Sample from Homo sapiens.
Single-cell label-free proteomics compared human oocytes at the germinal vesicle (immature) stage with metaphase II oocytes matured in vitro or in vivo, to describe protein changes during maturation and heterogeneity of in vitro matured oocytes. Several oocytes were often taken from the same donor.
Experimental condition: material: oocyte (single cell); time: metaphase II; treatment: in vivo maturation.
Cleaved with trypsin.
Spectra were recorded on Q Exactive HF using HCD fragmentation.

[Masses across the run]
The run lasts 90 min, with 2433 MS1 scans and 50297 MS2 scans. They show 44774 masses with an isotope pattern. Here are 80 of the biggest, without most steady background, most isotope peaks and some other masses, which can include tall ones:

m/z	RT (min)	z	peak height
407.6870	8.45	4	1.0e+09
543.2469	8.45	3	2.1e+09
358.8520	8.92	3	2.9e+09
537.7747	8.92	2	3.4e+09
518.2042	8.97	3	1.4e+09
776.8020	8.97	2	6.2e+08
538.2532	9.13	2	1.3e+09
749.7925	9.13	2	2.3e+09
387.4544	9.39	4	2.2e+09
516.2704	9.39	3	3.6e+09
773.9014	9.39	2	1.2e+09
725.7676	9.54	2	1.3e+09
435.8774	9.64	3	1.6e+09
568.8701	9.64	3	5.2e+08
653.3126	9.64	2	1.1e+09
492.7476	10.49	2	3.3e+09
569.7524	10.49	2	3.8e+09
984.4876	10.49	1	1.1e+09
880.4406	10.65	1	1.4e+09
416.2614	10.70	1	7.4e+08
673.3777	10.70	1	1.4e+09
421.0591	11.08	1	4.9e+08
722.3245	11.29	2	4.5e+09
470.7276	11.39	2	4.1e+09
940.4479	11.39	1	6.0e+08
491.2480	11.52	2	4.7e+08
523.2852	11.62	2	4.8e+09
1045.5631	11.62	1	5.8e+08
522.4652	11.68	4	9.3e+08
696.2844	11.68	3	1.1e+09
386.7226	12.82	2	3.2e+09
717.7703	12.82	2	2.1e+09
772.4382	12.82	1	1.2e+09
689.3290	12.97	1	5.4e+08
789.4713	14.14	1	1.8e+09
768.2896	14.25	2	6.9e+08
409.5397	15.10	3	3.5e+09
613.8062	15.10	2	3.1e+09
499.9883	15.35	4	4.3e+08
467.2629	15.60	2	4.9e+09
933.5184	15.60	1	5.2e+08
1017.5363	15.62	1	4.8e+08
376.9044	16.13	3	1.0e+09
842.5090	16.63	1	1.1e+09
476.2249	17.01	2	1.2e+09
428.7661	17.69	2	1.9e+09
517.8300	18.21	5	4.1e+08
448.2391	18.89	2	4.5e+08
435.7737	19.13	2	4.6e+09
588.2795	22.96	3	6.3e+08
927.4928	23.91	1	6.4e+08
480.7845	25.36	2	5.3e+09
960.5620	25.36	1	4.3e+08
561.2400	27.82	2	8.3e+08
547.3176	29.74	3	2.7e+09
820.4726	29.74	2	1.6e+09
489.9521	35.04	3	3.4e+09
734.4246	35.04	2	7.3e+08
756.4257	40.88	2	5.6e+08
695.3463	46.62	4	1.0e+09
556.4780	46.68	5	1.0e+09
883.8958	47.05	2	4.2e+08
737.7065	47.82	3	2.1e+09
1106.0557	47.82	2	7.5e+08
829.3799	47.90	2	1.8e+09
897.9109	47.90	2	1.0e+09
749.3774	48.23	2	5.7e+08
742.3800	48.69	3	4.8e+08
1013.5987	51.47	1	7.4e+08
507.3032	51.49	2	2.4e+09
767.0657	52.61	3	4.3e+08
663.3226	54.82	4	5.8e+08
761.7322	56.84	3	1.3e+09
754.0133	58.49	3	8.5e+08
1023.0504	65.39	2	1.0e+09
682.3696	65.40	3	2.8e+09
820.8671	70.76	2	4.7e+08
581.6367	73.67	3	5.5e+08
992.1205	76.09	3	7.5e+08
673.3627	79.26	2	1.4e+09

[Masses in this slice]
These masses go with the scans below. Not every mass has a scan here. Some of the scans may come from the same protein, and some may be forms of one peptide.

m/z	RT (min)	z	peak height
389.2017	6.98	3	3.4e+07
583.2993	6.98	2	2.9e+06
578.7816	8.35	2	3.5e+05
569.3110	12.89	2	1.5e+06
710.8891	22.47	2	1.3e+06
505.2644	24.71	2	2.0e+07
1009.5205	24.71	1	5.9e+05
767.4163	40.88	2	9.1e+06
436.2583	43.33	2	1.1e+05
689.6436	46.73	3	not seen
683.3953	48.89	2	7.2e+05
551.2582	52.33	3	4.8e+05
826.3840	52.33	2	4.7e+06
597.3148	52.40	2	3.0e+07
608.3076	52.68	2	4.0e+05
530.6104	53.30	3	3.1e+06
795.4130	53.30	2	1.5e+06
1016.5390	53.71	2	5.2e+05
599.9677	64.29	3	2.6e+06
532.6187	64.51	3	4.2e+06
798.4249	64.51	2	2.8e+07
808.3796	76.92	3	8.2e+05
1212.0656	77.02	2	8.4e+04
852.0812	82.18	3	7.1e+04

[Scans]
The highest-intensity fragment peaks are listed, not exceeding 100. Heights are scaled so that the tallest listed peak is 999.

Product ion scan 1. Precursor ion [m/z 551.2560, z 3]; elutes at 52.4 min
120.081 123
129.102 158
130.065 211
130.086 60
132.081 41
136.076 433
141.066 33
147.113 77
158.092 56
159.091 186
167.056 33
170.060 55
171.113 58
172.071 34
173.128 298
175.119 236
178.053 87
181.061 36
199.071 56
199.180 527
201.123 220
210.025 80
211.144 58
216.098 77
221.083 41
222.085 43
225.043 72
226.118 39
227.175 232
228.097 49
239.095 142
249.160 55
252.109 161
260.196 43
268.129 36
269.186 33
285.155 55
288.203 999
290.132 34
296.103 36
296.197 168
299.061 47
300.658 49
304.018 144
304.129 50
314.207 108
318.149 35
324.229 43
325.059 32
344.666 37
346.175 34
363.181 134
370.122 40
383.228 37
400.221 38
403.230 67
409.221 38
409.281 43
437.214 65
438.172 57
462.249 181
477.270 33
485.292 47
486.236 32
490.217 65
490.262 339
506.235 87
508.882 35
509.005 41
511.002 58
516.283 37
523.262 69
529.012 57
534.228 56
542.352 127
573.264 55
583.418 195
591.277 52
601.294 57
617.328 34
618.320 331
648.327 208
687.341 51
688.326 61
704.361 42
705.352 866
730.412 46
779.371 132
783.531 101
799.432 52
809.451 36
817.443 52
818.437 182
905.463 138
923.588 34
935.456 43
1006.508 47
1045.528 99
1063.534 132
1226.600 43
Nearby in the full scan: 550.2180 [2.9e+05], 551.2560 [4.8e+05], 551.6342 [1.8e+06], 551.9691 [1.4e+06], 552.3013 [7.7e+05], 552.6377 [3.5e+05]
Suggested sequence: NGLSESEGVMWVGMR
Confidence in the match: fairly confident
Fragment assignments: 158.092 (y1-NH3); 159.091 (immonium W); 172.071 (b2); 175.119 (y1); 268.129 (b3-NH3); 285.155 (b3); 363.181 (y3); 462.249 (y4); 648.327 (y5); 779.371 (y6); 935.456 (y8)

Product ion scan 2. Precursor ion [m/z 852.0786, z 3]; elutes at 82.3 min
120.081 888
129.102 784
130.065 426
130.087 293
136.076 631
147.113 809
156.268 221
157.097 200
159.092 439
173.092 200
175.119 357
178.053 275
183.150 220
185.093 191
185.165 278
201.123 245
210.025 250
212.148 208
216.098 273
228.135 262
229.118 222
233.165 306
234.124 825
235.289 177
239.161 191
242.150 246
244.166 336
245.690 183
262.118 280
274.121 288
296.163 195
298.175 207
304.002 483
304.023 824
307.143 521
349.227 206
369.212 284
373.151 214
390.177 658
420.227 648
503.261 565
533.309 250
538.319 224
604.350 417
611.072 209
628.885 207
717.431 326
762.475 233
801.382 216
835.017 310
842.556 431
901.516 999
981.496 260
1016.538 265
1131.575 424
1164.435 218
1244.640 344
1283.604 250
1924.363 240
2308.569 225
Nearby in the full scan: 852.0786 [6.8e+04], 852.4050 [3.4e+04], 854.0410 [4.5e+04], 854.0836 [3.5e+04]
Suggested sequence: NFQILDM[Oxidation]ENTSLDDPSLAILC[Carbamidomethyl]K picked at isotope +1
Confidence in the match: fairly confident
Not ruled out: NFQILDM[Oxidation]EN[Deamidated]TSLDDPSLAILC[Carbamidomethyl]K (doubtful)
Fragment assignments under the best match: 120.081 (immonium F); 129.102 (y1-H2O); 130.087 (y1-NH3); 147.113 (y1); 157.097 (internal PS-CO); 185.093 (internal PS); 201.123 (internal SL); 216.098 (internal NT); 229.118 (internal LD); 234.124 (a2); 242.150 (internal QI); 262.118 (b2); 274.121 (internal LC[Carbamidomethyl]); 298.175 (internal PSL); 307.143 (y2); 369.212 (internal PSLA); 373.151 (b3-NH3); 390.177 (b3); 420.227 (y3); 503.261 (b4); 533.309 (y4); 604.350 (y5); 717.431 (y6); 901.516 (y8); 1016.538 (y9); 1131.575 (y10)

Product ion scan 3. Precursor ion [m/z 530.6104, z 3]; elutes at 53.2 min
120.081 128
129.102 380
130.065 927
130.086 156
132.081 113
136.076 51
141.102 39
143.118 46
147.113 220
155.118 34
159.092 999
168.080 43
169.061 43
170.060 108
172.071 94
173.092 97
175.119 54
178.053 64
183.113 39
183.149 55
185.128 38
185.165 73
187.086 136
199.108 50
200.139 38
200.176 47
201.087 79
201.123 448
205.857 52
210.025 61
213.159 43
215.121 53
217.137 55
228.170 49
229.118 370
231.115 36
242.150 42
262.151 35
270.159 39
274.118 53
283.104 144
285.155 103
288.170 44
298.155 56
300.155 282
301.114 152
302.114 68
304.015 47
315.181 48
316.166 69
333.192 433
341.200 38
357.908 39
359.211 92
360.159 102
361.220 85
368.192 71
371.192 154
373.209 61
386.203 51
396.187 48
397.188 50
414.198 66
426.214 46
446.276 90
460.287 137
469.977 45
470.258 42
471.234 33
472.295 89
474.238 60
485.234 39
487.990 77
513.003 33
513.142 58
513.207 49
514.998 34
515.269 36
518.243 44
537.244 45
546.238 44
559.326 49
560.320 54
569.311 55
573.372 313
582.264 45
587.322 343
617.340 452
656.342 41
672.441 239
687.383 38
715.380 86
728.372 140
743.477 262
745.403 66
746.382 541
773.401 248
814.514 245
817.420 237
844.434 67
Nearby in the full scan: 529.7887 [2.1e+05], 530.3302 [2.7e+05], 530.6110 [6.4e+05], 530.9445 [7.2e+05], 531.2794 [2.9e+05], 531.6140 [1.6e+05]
Suggested sequence: KVMLDWAEGNLWK
Confidence in the match: confident
Fragment assignments: 129.102 (y1-H2O); 130.086 (y1-NH3); 147.113 (y1); 159.092 (immonium W); 200.176 (a2); 228.170 (b2); 283.104 (internal EGN-H2O); 285.155 (internal GNL); 301.114 (internal EGN); 315.181 (y2-H2O); 316.166 (y2-NH3); 333.192 (y2); 341.200 (b3-H2O); 359.211 (b3); 360.159 (internal MLD); 414.198 (internal EGNL); 446.276 (y3); 471.234 (internal GNLW); 472.295 (b4); 546.238 (internal MLDW); 559.326 (a5); 560.320 (y4); 569.311 (b5-H2O); 587.322 (b5); 617.340 (y5); 728.372 (y6-H2O); 745.403 (a6); 746.382 (y6); 773.401 (b6); 817.420 (y7); 844.434 (b7)

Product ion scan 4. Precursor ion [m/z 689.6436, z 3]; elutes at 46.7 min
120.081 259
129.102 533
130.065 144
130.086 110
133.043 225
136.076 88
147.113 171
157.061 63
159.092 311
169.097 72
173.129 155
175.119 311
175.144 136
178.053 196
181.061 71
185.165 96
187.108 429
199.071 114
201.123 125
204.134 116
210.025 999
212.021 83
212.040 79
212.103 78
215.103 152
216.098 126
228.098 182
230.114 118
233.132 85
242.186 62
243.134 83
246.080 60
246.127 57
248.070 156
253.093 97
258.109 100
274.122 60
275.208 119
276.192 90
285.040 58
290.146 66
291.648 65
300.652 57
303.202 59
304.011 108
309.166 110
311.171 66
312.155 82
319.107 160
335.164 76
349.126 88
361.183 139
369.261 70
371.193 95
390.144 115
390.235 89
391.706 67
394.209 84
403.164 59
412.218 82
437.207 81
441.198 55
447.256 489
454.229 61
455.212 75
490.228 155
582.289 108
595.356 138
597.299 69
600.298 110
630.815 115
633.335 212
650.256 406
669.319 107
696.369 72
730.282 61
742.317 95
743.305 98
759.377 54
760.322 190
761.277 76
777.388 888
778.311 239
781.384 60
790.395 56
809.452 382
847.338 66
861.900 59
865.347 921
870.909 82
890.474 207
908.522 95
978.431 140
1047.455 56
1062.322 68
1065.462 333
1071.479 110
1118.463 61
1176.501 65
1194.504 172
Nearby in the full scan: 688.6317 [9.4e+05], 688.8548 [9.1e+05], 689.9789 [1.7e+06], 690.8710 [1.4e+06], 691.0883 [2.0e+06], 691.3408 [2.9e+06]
Suggested sequence: QEITQC[Carbamidomethyl]LESLSQC[Carbamidomethyl]EADR
Confidence in the match: confident
Fragment assignments: 133.043 (immonium C(cam)); 175.119 (y1); 230.114 (a2); 258.109 (b2); 290.146 (y2); 361.183 (y3); 371.193 (b3); 390.144 (internal TQC[Carbamidomethyl]); 403.164 (internal C[Carbamidomethyl]LE); 454.229 (b4-H2O); 455.212 (b4-NH3); 490.228 (y4); 582.289 (b5-H2O); 600.298 (b5); 650.256 (y5); 742.317 (b6-H2O); 743.305 (b6-NH3); 778.311 (y6); 847.338 (y7-H2O); 865.347 (y7); 978.431 (y8); 1047.455 (y9-H2O); 1065.462 (y9); 1071.479 (b9-H2O); 1176.501 (y10-H2O); 1194.504 (y10)

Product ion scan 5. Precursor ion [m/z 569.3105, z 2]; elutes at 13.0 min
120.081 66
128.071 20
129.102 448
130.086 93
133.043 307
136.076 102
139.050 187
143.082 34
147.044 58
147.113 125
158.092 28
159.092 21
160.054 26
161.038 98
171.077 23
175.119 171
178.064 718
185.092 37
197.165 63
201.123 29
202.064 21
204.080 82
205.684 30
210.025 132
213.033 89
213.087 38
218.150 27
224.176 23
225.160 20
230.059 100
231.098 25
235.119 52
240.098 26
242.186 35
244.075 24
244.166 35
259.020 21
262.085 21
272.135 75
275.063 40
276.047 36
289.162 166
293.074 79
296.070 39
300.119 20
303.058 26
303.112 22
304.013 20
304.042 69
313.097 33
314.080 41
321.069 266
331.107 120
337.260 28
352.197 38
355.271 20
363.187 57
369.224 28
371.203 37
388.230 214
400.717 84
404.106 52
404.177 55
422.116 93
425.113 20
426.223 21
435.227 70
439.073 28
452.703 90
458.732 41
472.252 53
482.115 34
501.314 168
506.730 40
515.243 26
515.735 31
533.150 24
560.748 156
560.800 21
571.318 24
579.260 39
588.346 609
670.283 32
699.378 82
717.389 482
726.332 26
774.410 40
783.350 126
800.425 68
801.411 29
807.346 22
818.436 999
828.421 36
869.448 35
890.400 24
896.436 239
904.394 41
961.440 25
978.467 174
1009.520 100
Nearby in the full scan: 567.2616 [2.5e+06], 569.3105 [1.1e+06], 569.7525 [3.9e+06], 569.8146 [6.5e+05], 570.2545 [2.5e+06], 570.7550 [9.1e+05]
Suggested sequence: KLLGFSESEK
Confidence in the match: fairly confident
Fragment assignments: 120.081 (immonium F); 129.102 (y1-H2O); 130.086 (y1-NH3); 147.113 (y1); 224.176 (b2-H2O); 225.160 (b2-NH3); 242.186 (b2); 337.260 (b3-H2O); 355.271 (b3); 363.187 (y3); 560.800 (p-NH3++); 579.260 (y5); 726.332 (y6); 783.350 (y7); 896.436 (y8); 1009.520 (y9)

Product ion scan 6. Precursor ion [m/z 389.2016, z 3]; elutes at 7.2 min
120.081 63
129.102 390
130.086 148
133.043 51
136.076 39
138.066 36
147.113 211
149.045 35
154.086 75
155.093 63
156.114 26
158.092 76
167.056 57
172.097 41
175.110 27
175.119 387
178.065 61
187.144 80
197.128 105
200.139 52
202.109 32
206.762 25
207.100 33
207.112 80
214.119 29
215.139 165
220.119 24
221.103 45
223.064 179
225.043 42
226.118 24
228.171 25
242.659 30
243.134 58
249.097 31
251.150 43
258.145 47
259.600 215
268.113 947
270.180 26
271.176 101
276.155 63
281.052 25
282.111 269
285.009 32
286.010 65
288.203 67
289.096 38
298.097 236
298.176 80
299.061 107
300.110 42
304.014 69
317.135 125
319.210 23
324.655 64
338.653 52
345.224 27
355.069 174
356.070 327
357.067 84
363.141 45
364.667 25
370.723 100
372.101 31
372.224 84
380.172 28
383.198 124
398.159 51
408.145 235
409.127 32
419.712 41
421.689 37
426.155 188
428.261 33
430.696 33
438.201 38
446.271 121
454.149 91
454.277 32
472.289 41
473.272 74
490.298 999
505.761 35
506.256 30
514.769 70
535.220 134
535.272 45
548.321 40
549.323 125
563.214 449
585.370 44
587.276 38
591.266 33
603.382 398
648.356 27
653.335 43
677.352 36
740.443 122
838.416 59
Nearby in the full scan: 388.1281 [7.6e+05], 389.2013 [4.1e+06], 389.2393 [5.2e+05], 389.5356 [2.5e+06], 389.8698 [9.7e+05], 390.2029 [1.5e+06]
Suggested sequence: HC[Carbamidomethyl]QHLTTLR
Confidence in the match: confident
Fragment assignments: 133.043 (immonium C(cam)); 158.092 (y1-NH3); 175.119 (y1); 187.144 (internal LT-CO); 197.128 (internal LT-H2O); 215.139 (internal LT); 251.150 (internal HL); 271.176 (y2-NH3); 282.111 (b4++); 288.203 (y2); 289.096 (internal C[Carbamidomethyl]Q); 298.097 (b2); 338.653 (b5++); 370.723 (y6++); 372.224 (y3-NH3); 380.172 (b6-H2O++); 383.198 (p-H2O+++); 398.159 (a3); 408.145 (b3-H2O); 409.127 (b3-NH3); 426.155 (b3); 430.696 (b7-H2O++); 472.289 (y4-H2O); 473.272 (y4-NH3); 490.298 (y4); 505.761 (y8-H2O++); 506.256 (y8-NH3++); 514.769 (y8++); 535.220 (a4); 563.214 (b4); 585.370 (y5-H2O); 603.382 (y5); 740.443 (y6)

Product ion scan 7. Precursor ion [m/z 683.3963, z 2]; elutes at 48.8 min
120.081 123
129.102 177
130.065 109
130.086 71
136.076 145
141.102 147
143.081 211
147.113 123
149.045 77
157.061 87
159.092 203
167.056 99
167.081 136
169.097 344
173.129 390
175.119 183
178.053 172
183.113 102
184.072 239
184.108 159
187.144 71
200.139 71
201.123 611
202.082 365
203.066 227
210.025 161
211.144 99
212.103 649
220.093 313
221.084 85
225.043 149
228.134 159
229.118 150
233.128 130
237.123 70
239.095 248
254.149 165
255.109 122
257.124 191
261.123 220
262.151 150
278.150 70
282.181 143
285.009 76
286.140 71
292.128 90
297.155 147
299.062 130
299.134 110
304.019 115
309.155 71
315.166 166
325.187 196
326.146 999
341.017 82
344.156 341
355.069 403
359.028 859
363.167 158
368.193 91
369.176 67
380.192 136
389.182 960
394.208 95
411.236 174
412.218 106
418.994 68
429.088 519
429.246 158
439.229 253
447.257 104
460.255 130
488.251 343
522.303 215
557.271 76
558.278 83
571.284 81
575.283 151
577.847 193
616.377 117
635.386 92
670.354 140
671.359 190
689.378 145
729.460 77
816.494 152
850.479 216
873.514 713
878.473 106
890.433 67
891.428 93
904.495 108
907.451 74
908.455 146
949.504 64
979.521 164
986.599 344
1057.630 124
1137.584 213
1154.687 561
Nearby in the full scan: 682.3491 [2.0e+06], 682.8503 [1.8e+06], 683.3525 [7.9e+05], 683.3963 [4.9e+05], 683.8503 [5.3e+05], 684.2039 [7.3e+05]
Suggested sequence: PNPAIGSITQLVR
Confidence in the match: confident
Fragment assignments: 175.119 (y1); 184.108 (a2); 212.103 (b2); 292.128 (b3-NH3); 309.155 (b3); 363.167 (b4-NH3); 380.192 (b4); 577.847 (y11++); 616.377 (y5); 729.460 (y6); 816.494 (y7); 873.514 (y8); 979.521 (b10); 986.599 (y9); 1057.630 (y10); 1154.687 (y11)

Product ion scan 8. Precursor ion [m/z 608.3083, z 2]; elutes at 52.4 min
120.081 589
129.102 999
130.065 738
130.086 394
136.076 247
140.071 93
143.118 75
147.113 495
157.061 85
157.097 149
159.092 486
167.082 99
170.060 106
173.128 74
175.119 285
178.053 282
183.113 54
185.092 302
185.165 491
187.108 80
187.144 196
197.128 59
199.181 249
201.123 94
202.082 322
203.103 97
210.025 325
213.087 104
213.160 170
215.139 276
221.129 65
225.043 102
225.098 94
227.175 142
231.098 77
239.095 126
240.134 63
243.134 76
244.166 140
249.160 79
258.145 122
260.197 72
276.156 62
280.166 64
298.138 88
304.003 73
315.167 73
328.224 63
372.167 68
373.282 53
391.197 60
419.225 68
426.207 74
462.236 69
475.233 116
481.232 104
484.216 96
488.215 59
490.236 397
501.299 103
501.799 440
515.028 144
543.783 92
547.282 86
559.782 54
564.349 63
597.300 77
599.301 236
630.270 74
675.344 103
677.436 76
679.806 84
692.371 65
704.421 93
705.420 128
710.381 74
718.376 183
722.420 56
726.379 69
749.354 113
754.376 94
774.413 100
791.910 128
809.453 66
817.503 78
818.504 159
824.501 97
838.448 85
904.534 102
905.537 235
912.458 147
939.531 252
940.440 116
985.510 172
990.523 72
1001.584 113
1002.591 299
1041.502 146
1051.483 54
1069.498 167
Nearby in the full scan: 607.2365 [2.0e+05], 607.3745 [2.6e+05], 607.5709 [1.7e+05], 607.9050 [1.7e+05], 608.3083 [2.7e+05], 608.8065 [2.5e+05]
Suggested sequence: none found

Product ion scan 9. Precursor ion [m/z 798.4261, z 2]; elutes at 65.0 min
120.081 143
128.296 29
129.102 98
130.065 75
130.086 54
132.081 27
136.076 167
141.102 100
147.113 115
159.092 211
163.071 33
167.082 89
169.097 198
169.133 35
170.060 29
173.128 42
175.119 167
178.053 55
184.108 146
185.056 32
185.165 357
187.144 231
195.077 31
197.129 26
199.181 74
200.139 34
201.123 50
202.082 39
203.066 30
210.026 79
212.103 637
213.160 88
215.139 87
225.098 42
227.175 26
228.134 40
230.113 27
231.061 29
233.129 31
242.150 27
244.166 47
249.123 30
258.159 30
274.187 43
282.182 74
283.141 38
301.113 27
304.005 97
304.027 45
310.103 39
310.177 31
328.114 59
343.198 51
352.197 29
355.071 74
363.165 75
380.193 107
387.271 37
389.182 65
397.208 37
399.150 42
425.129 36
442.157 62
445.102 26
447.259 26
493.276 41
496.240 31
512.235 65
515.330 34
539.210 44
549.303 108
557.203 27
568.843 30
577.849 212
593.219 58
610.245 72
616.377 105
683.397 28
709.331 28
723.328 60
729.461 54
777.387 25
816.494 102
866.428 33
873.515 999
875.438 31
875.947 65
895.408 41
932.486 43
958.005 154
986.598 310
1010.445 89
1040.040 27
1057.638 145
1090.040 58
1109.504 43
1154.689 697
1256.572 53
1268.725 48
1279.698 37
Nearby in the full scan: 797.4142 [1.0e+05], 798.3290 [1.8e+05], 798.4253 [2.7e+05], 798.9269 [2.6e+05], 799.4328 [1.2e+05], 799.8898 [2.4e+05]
Against scan 7, the neutral mass is about 230.06 Da heavier. Shared peaks include that scan's y5, y6, y7, y8, y9, y10, y11 and y11++. Moved by the same mass: that scan's b2 to 442.157 (b4 here), b3 to 539.210 (b5 here), b4 to 610.245 (b6 here).
Suggested sequence: DDPNPAIGSITQLVR
Confidence in the match: confident
Fragment assignments: 175.119 (y1); 203.066 (a2); 231.061 (b2); 242.150 (internal AIG); 274.187 (y2); 282.182 (internal PAI); 283.141 (internal NPA); 310.103 (b3-H2O); 328.114 (b3); 343.198 (internal ITQ); 380.193 (internal PNPA); 387.271 (y3); 425.129 (b4-NH3); 442.157 (b4); 493.276 (internal PNPAI); 515.330 (y4); 539.210 (b5); 568.843 (y11-H2O++); 577.849 (y11++); 593.219 (b6-NH3); 610.245 (b6); 616.377 (y5); 683.397 (y13++); 723.328 (b7); 729.461 (y6); 816.494 (y7); 873.515 (y8); 986.598 (y9); 1057.638 (y10); 1154.689 (y11); 1268.725 (y12)

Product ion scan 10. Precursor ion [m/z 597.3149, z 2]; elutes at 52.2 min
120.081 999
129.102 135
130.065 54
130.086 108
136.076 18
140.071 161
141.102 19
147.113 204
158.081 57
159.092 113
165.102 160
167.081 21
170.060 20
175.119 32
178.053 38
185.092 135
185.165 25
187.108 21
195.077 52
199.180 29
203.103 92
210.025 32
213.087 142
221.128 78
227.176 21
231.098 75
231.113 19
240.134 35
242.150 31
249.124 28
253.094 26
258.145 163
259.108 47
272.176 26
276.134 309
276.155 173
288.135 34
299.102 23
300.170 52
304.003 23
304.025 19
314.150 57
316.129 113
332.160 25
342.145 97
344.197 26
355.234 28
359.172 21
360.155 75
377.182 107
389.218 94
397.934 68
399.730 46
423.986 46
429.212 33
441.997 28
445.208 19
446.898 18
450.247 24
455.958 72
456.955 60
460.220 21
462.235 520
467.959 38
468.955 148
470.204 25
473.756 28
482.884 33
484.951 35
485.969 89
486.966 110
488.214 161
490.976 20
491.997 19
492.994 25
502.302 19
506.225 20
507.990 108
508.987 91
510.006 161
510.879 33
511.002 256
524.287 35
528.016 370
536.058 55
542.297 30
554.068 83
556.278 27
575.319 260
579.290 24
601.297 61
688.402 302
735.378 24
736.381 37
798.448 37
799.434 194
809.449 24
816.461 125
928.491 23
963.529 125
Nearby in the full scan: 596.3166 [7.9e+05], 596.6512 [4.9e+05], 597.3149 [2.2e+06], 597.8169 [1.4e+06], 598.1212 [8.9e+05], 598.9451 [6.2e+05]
Suggested sequence: ETFQLIWEK
Confidence in the match: confident
Fragment assignments: 120.081 (immonium F); 129.102 (y1-H2O); 130.086 (y1-NH3); 147.113 (y1); 159.092 (immonium W); 199.180 (internal LI-CO); 203.103 (a2); 213.087 (b2-H2O); 221.128 (internal TF-CO); 227.176 (internal LI); 231.098 (b2); 231.113 (internal TF-H2O); 242.150 (internal QL); 249.124 (internal TF); 258.145 (y2-H2O); 272.176 (internal IW-CO); 276.134 (internal FQ); 276.155 (y2); 288.135 (internal WE-CO); 300.170 (internal IW); 316.129 (internal WE); 355.234 (internal QLI); 359.172 (internal TFQ-H2O); 360.155 (b3-H2O); 377.182 (internal TFQ); 389.218 (internal FQL); 399.730 (y6-H2O++); 429.212 (internal IWE); 445.208 (y3-NH3); 462.235 (y3); 473.756 (y7-NH3++); 488.214 (b4-H2O); 502.302 (internal FQLI); 506.225 (b4); 542.297 (internal LIWE); 575.319 (y4); 601.297 (b5-H2O); 688.402 (y5); 798.448 (y6-H2O); 799.434 (y6-NH3); 816.461 (y6); 963.529 (y7)

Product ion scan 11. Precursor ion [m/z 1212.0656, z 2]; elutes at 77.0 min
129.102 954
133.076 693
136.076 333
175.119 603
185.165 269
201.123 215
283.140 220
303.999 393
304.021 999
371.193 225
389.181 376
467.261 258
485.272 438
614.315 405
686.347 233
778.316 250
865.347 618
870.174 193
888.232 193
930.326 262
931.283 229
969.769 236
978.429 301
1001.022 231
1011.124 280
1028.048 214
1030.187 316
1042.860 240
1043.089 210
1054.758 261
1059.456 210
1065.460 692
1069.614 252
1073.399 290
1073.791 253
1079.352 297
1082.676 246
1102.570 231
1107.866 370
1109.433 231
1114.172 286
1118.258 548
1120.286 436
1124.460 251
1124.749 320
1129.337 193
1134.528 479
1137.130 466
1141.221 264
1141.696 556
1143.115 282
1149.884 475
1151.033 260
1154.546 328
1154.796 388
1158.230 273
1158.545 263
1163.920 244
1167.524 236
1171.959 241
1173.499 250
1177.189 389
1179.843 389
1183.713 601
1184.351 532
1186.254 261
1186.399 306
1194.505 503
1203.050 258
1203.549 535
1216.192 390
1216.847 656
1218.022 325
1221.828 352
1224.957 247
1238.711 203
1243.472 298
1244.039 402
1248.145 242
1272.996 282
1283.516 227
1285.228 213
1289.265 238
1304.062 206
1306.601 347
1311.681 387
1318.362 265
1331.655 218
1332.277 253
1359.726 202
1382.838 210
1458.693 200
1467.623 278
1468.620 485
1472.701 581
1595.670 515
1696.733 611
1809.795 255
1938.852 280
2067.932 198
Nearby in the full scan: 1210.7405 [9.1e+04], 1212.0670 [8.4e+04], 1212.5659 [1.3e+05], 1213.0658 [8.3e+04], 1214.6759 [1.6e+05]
Compared with scan 4, this peptide measures about 356.21 Da heavier. Recurring here: that scan's y1, y6, y7, y8, y9 and y10. Shifted by that mass: that scan's b2 to 614.315 (b5 here).
Suggested sequence: DLKQEITQC[Carbamidomethyl]LESLSQC[Carbamidomethyl]EADR
Confidence in the match: confident
Fragment assignments: 175.119 (y1); 201.123 (a2); 371.193 (internal QEI); 467.261 (b4-H2O); 485.272 (b4); 614.315 (b5); 778.316 (y6); 865.347 (y7); 978.429 (y8); 1065.460 (y9); 1154.546 (y19++); 1194.505 (y10); 1203.050 (p-H2O++); 1203.549 (p-NH3++); 1467.623 (y12); 1468.620 (y12 isotope); 1595.670 (y13); 1696.733 (y14); 1809.795 (y15); 1938.852 (y16)

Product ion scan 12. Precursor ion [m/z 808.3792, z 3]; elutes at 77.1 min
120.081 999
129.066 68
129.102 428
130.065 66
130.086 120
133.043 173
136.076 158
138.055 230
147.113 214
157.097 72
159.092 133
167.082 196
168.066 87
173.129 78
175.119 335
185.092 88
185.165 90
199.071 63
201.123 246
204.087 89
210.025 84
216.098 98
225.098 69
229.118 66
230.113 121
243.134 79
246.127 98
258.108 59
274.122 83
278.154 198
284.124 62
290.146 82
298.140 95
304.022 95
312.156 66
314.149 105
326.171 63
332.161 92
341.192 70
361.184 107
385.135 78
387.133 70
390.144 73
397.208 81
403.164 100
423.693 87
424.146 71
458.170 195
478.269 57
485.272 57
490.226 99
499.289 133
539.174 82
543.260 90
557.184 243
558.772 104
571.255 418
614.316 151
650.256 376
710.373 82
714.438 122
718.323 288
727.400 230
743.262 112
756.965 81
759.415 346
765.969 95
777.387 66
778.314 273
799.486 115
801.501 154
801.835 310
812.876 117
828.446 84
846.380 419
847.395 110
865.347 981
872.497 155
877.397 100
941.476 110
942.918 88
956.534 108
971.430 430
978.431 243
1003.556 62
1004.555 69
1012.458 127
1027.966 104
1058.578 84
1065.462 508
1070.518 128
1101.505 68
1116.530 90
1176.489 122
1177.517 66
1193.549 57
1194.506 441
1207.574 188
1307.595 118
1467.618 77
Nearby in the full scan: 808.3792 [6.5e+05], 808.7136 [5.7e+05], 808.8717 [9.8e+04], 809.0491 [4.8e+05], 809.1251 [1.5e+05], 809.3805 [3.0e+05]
Same neutral mass as scan 11, in a different charge state and at about the same time. Shared peaks include that scan's b5, y1, y6, y7, y8, y9, y10 and y12.
Suggested sequence: DLKQEITQC[Carbamidomethyl]LESLSQC[Carbamidomethyl]EADR
Confidence in the match: confident
Fragment assignments: 133.043 (immonium C(cam)); 175.119 (y1); 201.123 (a2); 229.118 (b2); 290.146 (y2); 361.184 (y3); 390.144 (internal TQC[Carbamidomethyl]); 403.164 (internal C[Carbamidomethyl]LE); 485.272 (b4); 490.226 (y4); 499.289 (internal LKQE); 558.772 (b9++); 614.316 (b5); 650.256 (y5); 710.373 (b6-NH3); 727.400 (b6); 778.314 (y6); 828.446 (b7); 865.347 (y7); 978.431 (y8); 1065.462 (y9); 1116.530 (b9); 1176.489 (y10-H2O); 1194.506 (y10); 1307.595 (y11); 1467.618 (y12)

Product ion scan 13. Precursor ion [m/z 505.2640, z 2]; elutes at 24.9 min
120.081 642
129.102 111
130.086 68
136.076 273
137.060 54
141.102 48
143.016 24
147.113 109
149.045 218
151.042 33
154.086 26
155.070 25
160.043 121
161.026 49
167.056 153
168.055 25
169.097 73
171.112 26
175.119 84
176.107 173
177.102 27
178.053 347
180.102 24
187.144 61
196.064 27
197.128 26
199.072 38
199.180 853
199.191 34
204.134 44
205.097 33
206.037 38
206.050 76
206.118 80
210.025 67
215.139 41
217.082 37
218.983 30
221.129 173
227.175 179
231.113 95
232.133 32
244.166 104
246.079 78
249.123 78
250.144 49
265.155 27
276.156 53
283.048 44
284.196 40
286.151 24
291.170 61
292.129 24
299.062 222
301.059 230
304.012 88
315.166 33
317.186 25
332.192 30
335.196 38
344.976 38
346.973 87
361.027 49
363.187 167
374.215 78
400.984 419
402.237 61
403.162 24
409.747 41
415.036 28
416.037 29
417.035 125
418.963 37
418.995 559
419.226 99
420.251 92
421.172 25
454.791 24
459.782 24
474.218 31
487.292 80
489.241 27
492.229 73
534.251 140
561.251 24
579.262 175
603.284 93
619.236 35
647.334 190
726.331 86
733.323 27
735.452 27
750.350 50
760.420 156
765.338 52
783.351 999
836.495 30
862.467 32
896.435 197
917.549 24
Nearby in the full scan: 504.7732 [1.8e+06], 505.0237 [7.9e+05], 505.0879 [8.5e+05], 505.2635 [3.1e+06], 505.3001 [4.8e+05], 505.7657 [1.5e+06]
Compared with scan 5, this peptide measures about 128.09 Da lighter. Shared peaks include scan 5's y1, y3, y5, y6, y7 and y8. Moved by the same mass: that scan's b3 to 227.175 (b2 here).
Suggested sequence: LLGFSESEK
Confidence in the match: confident
Fragment assignments: 120.081 (immonium F); 129.102 (y1-H2O); 130.086 (y1-NH3); 147.113 (y1); 199.180 (a2); 227.175 (b2); 276.156 (y2); 284.196 (b3); 292.129 (internal GFS); 363.187 (y3); 421.172 (internal GFSE); 474.218 (y4-H2O); 492.229 (y4); 561.251 (y5-H2O); 579.262 (y5); 647.334 (b6); 726.331 (y6); 765.338 (y7-H2O); 783.351 (y7); 896.435 (y8)

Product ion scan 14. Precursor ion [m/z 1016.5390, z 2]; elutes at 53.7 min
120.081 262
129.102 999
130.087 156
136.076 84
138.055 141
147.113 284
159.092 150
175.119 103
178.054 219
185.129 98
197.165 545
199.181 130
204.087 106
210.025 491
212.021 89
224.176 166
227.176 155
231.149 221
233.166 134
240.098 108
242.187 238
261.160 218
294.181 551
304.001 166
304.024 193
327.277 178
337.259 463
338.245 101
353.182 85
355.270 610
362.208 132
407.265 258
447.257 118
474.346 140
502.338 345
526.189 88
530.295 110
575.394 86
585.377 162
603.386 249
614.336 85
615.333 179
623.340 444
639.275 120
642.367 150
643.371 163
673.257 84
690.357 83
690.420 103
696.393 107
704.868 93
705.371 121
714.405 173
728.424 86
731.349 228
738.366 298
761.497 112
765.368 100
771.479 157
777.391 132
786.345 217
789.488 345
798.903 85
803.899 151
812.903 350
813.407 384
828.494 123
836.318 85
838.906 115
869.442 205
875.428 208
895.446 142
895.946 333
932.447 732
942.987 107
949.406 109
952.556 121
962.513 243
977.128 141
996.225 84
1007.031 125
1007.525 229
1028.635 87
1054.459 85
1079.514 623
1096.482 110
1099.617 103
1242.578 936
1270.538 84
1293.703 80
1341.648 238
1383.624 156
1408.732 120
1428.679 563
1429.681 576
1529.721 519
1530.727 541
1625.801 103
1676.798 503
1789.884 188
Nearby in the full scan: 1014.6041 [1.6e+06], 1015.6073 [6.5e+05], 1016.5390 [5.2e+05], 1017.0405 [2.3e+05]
Suggested sequence: KLIFTSVYFGHDSELFK picked at isotope +1
Confidence in the match: confident
Fragment assignments: 120.081 (immonium F); 129.102 (y1-H2O); 130.087 (y1-NH3); 136.076 (immonium Y); 147.113 (y1); 199.181 (internal LI-CO); 224.176 (b2-H2O); 227.176 (internal LI); 233.166 (internal IF-CO); 242.187 (b2); 261.160 (internal IF); 294.181 (y2); 327.277 (a3); 337.259 (b3-H2O); 338.245 (b3-NH3); 355.270 (b3); 362.208 (internal IFT); 407.265 (y3); 474.346 (a4); 502.338 (b4); 575.394 (a5); 585.377 (b5-H2O); 603.386 (b5); 623.340 (y5); 690.420 (b6); 704.868 (b12++); 705.371 (b12++ isotope); 738.366 (y6); 761.497 (a7); 765.368 (y13++); 771.479 (b7-H2O); 789.488 (b7); 803.899 (b14-H2O++); 812.903 (b14++); 813.407 (b14++ isotope); 838.906 (y14++); 869.442 (b15++); 875.428 (y7); 895.446 (y15++); 895.946 (y15++ isotope); 932.447 (y8); 942.987 (b16++); 952.556 (b8); 1007.031 (p-H2O++); 1007.525 (p-NH3++); 1079.514 (y9); 1099.617 (b9); 1242.578 (y10); 1293.703 (b11); 1341.648 (y11); 1408.732 (b12); 1428.679 (y12); 1429.681 (y12 isotope); 1529.721 (y13); 1530.727 (y13 isotope); 1676.798 (y14); 1789.884 (y15)

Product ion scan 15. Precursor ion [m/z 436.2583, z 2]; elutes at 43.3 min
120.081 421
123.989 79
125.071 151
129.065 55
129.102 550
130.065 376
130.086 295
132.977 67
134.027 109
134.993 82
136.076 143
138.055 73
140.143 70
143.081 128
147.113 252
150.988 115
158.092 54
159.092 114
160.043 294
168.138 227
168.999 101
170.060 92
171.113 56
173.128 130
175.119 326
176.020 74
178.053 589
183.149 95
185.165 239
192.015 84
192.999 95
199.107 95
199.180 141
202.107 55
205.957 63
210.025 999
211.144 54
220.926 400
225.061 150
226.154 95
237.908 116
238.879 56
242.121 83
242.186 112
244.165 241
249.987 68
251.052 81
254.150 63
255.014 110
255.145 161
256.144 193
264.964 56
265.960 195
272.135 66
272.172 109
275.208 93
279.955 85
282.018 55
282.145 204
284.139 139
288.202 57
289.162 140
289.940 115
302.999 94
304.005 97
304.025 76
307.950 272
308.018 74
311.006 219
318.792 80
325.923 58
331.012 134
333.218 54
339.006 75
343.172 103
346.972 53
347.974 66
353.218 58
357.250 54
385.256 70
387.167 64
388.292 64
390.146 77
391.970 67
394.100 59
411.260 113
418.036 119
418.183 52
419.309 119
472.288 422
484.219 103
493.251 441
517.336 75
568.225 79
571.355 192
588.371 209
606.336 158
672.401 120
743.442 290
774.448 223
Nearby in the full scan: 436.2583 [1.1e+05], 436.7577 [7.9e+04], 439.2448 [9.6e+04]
Suggested sequence: PWAELKK
Confidence in the match: fairly confident
Fragment assignments: 129.102 (y1-H2O); 130.086 (y1-NH3); 147.113 (y1); 159.092 (immonium W); 256.144 (a2); 275.208 (y2); 284.139 (b2); 388.292 (y3); 484.219 (b4); 517.336 (y4); 588.371 (y5); 774.448 (y6)

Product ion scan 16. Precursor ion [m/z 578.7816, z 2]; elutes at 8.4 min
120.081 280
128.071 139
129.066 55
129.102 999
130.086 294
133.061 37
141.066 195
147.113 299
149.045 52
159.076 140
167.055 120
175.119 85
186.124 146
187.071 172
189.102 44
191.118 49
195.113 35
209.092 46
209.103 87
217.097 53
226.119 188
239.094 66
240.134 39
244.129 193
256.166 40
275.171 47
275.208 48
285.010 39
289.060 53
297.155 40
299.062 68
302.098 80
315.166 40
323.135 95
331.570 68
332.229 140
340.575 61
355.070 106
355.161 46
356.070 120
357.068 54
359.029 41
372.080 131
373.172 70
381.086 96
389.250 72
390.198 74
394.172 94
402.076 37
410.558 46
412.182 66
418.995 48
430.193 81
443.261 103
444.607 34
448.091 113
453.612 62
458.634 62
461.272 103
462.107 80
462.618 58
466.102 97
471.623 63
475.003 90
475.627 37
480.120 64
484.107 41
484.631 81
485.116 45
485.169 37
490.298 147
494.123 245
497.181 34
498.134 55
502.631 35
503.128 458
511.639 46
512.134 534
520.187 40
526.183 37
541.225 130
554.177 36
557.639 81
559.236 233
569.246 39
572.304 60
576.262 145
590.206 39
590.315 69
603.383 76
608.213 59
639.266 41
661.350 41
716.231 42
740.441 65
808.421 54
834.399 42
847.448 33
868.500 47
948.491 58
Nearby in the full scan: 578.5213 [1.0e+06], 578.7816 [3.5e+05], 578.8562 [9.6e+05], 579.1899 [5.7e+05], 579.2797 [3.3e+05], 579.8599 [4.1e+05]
Suggested sequence: HC[Trioxidation]QHLTTLR
Confidence in the match: tentative
Fragment assignments: 175.119 (y1); 289.060 (b2); 389.250 (y3); 490.298 (y4); 526.183 (a4); 554.177 (b4); 603.383 (y5); 740.441 (y6); 868.500 (y7)

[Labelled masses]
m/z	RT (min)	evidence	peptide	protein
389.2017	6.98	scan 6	HC[Carbamidomethyl]QHLTTLR	NLRP9
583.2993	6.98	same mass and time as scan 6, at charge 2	HC[Carbamidomethyl]QHLTTLR	NLRP9
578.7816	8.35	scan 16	HC[Trioxidation]QHLTTLR (only a guess)	NLRP9, if the peptide is right
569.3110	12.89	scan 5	KLLGFSESEK	NLRP9
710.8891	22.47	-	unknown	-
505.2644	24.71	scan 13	LLGFSESEK	NLRP9
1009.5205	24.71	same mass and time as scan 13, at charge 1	LLGFSESEK	NLRP9
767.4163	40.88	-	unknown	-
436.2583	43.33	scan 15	PWAELKK	NLRP9
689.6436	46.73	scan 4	QEITQC[Carbamidomethyl]LESLSQC[Carbamidomethyl]EADR	NLRP9
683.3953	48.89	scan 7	PNPAIGSITQLVR	NLRP9
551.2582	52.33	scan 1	NGLSESEGVMWVGMR	NLRP9
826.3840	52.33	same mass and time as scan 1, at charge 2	NGLSESEGVMWVGMR	NLRP9
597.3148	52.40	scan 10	ETFQLIWEK	NLRP9
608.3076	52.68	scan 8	unknown	-
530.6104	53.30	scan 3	KVMLDWAEGNLWK	NLRP9
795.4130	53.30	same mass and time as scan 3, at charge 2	KVMLDWAEGNLWK	NLRP9
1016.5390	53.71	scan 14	KLIFTSVYFGHDSELFK picked at isotope +1	NLRP9
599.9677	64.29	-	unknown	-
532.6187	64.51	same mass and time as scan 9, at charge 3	DDPNPAIGSITQLVR	NLRP9
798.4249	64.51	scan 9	DDPNPAIGSITQLVR	NLRP9
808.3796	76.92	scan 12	DLKQEITQC[Carbamidomethyl]LESLSQC[Carbamidomethyl]EADR	NLRP9
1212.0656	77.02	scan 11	DLKQEITQC[Carbamidomethyl]LESLSQC[Carbamidomethyl]EADR	NLRP9
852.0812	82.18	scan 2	NFQILDM[Oxidation]ENTSLDDPSLAILC[Carbamidomethyl]K picked at isotope +1	NLRP9

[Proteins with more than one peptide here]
- Scans 1, 2, 3, 4, 5, 6, 7, 9, 10, 11, 12, 13, 14 and 15: 13 peptides of NACHT, LRR and PYD domains-containing protein 9 (NLRP9, Q7RTR0). These scans cover residues 43-49, 105-113, 164-176, 294-303, 418-432, 464-478, 518-537, 587-595, 631-652 and 663-679 of its 991 residues. Scan 16 may belong here too.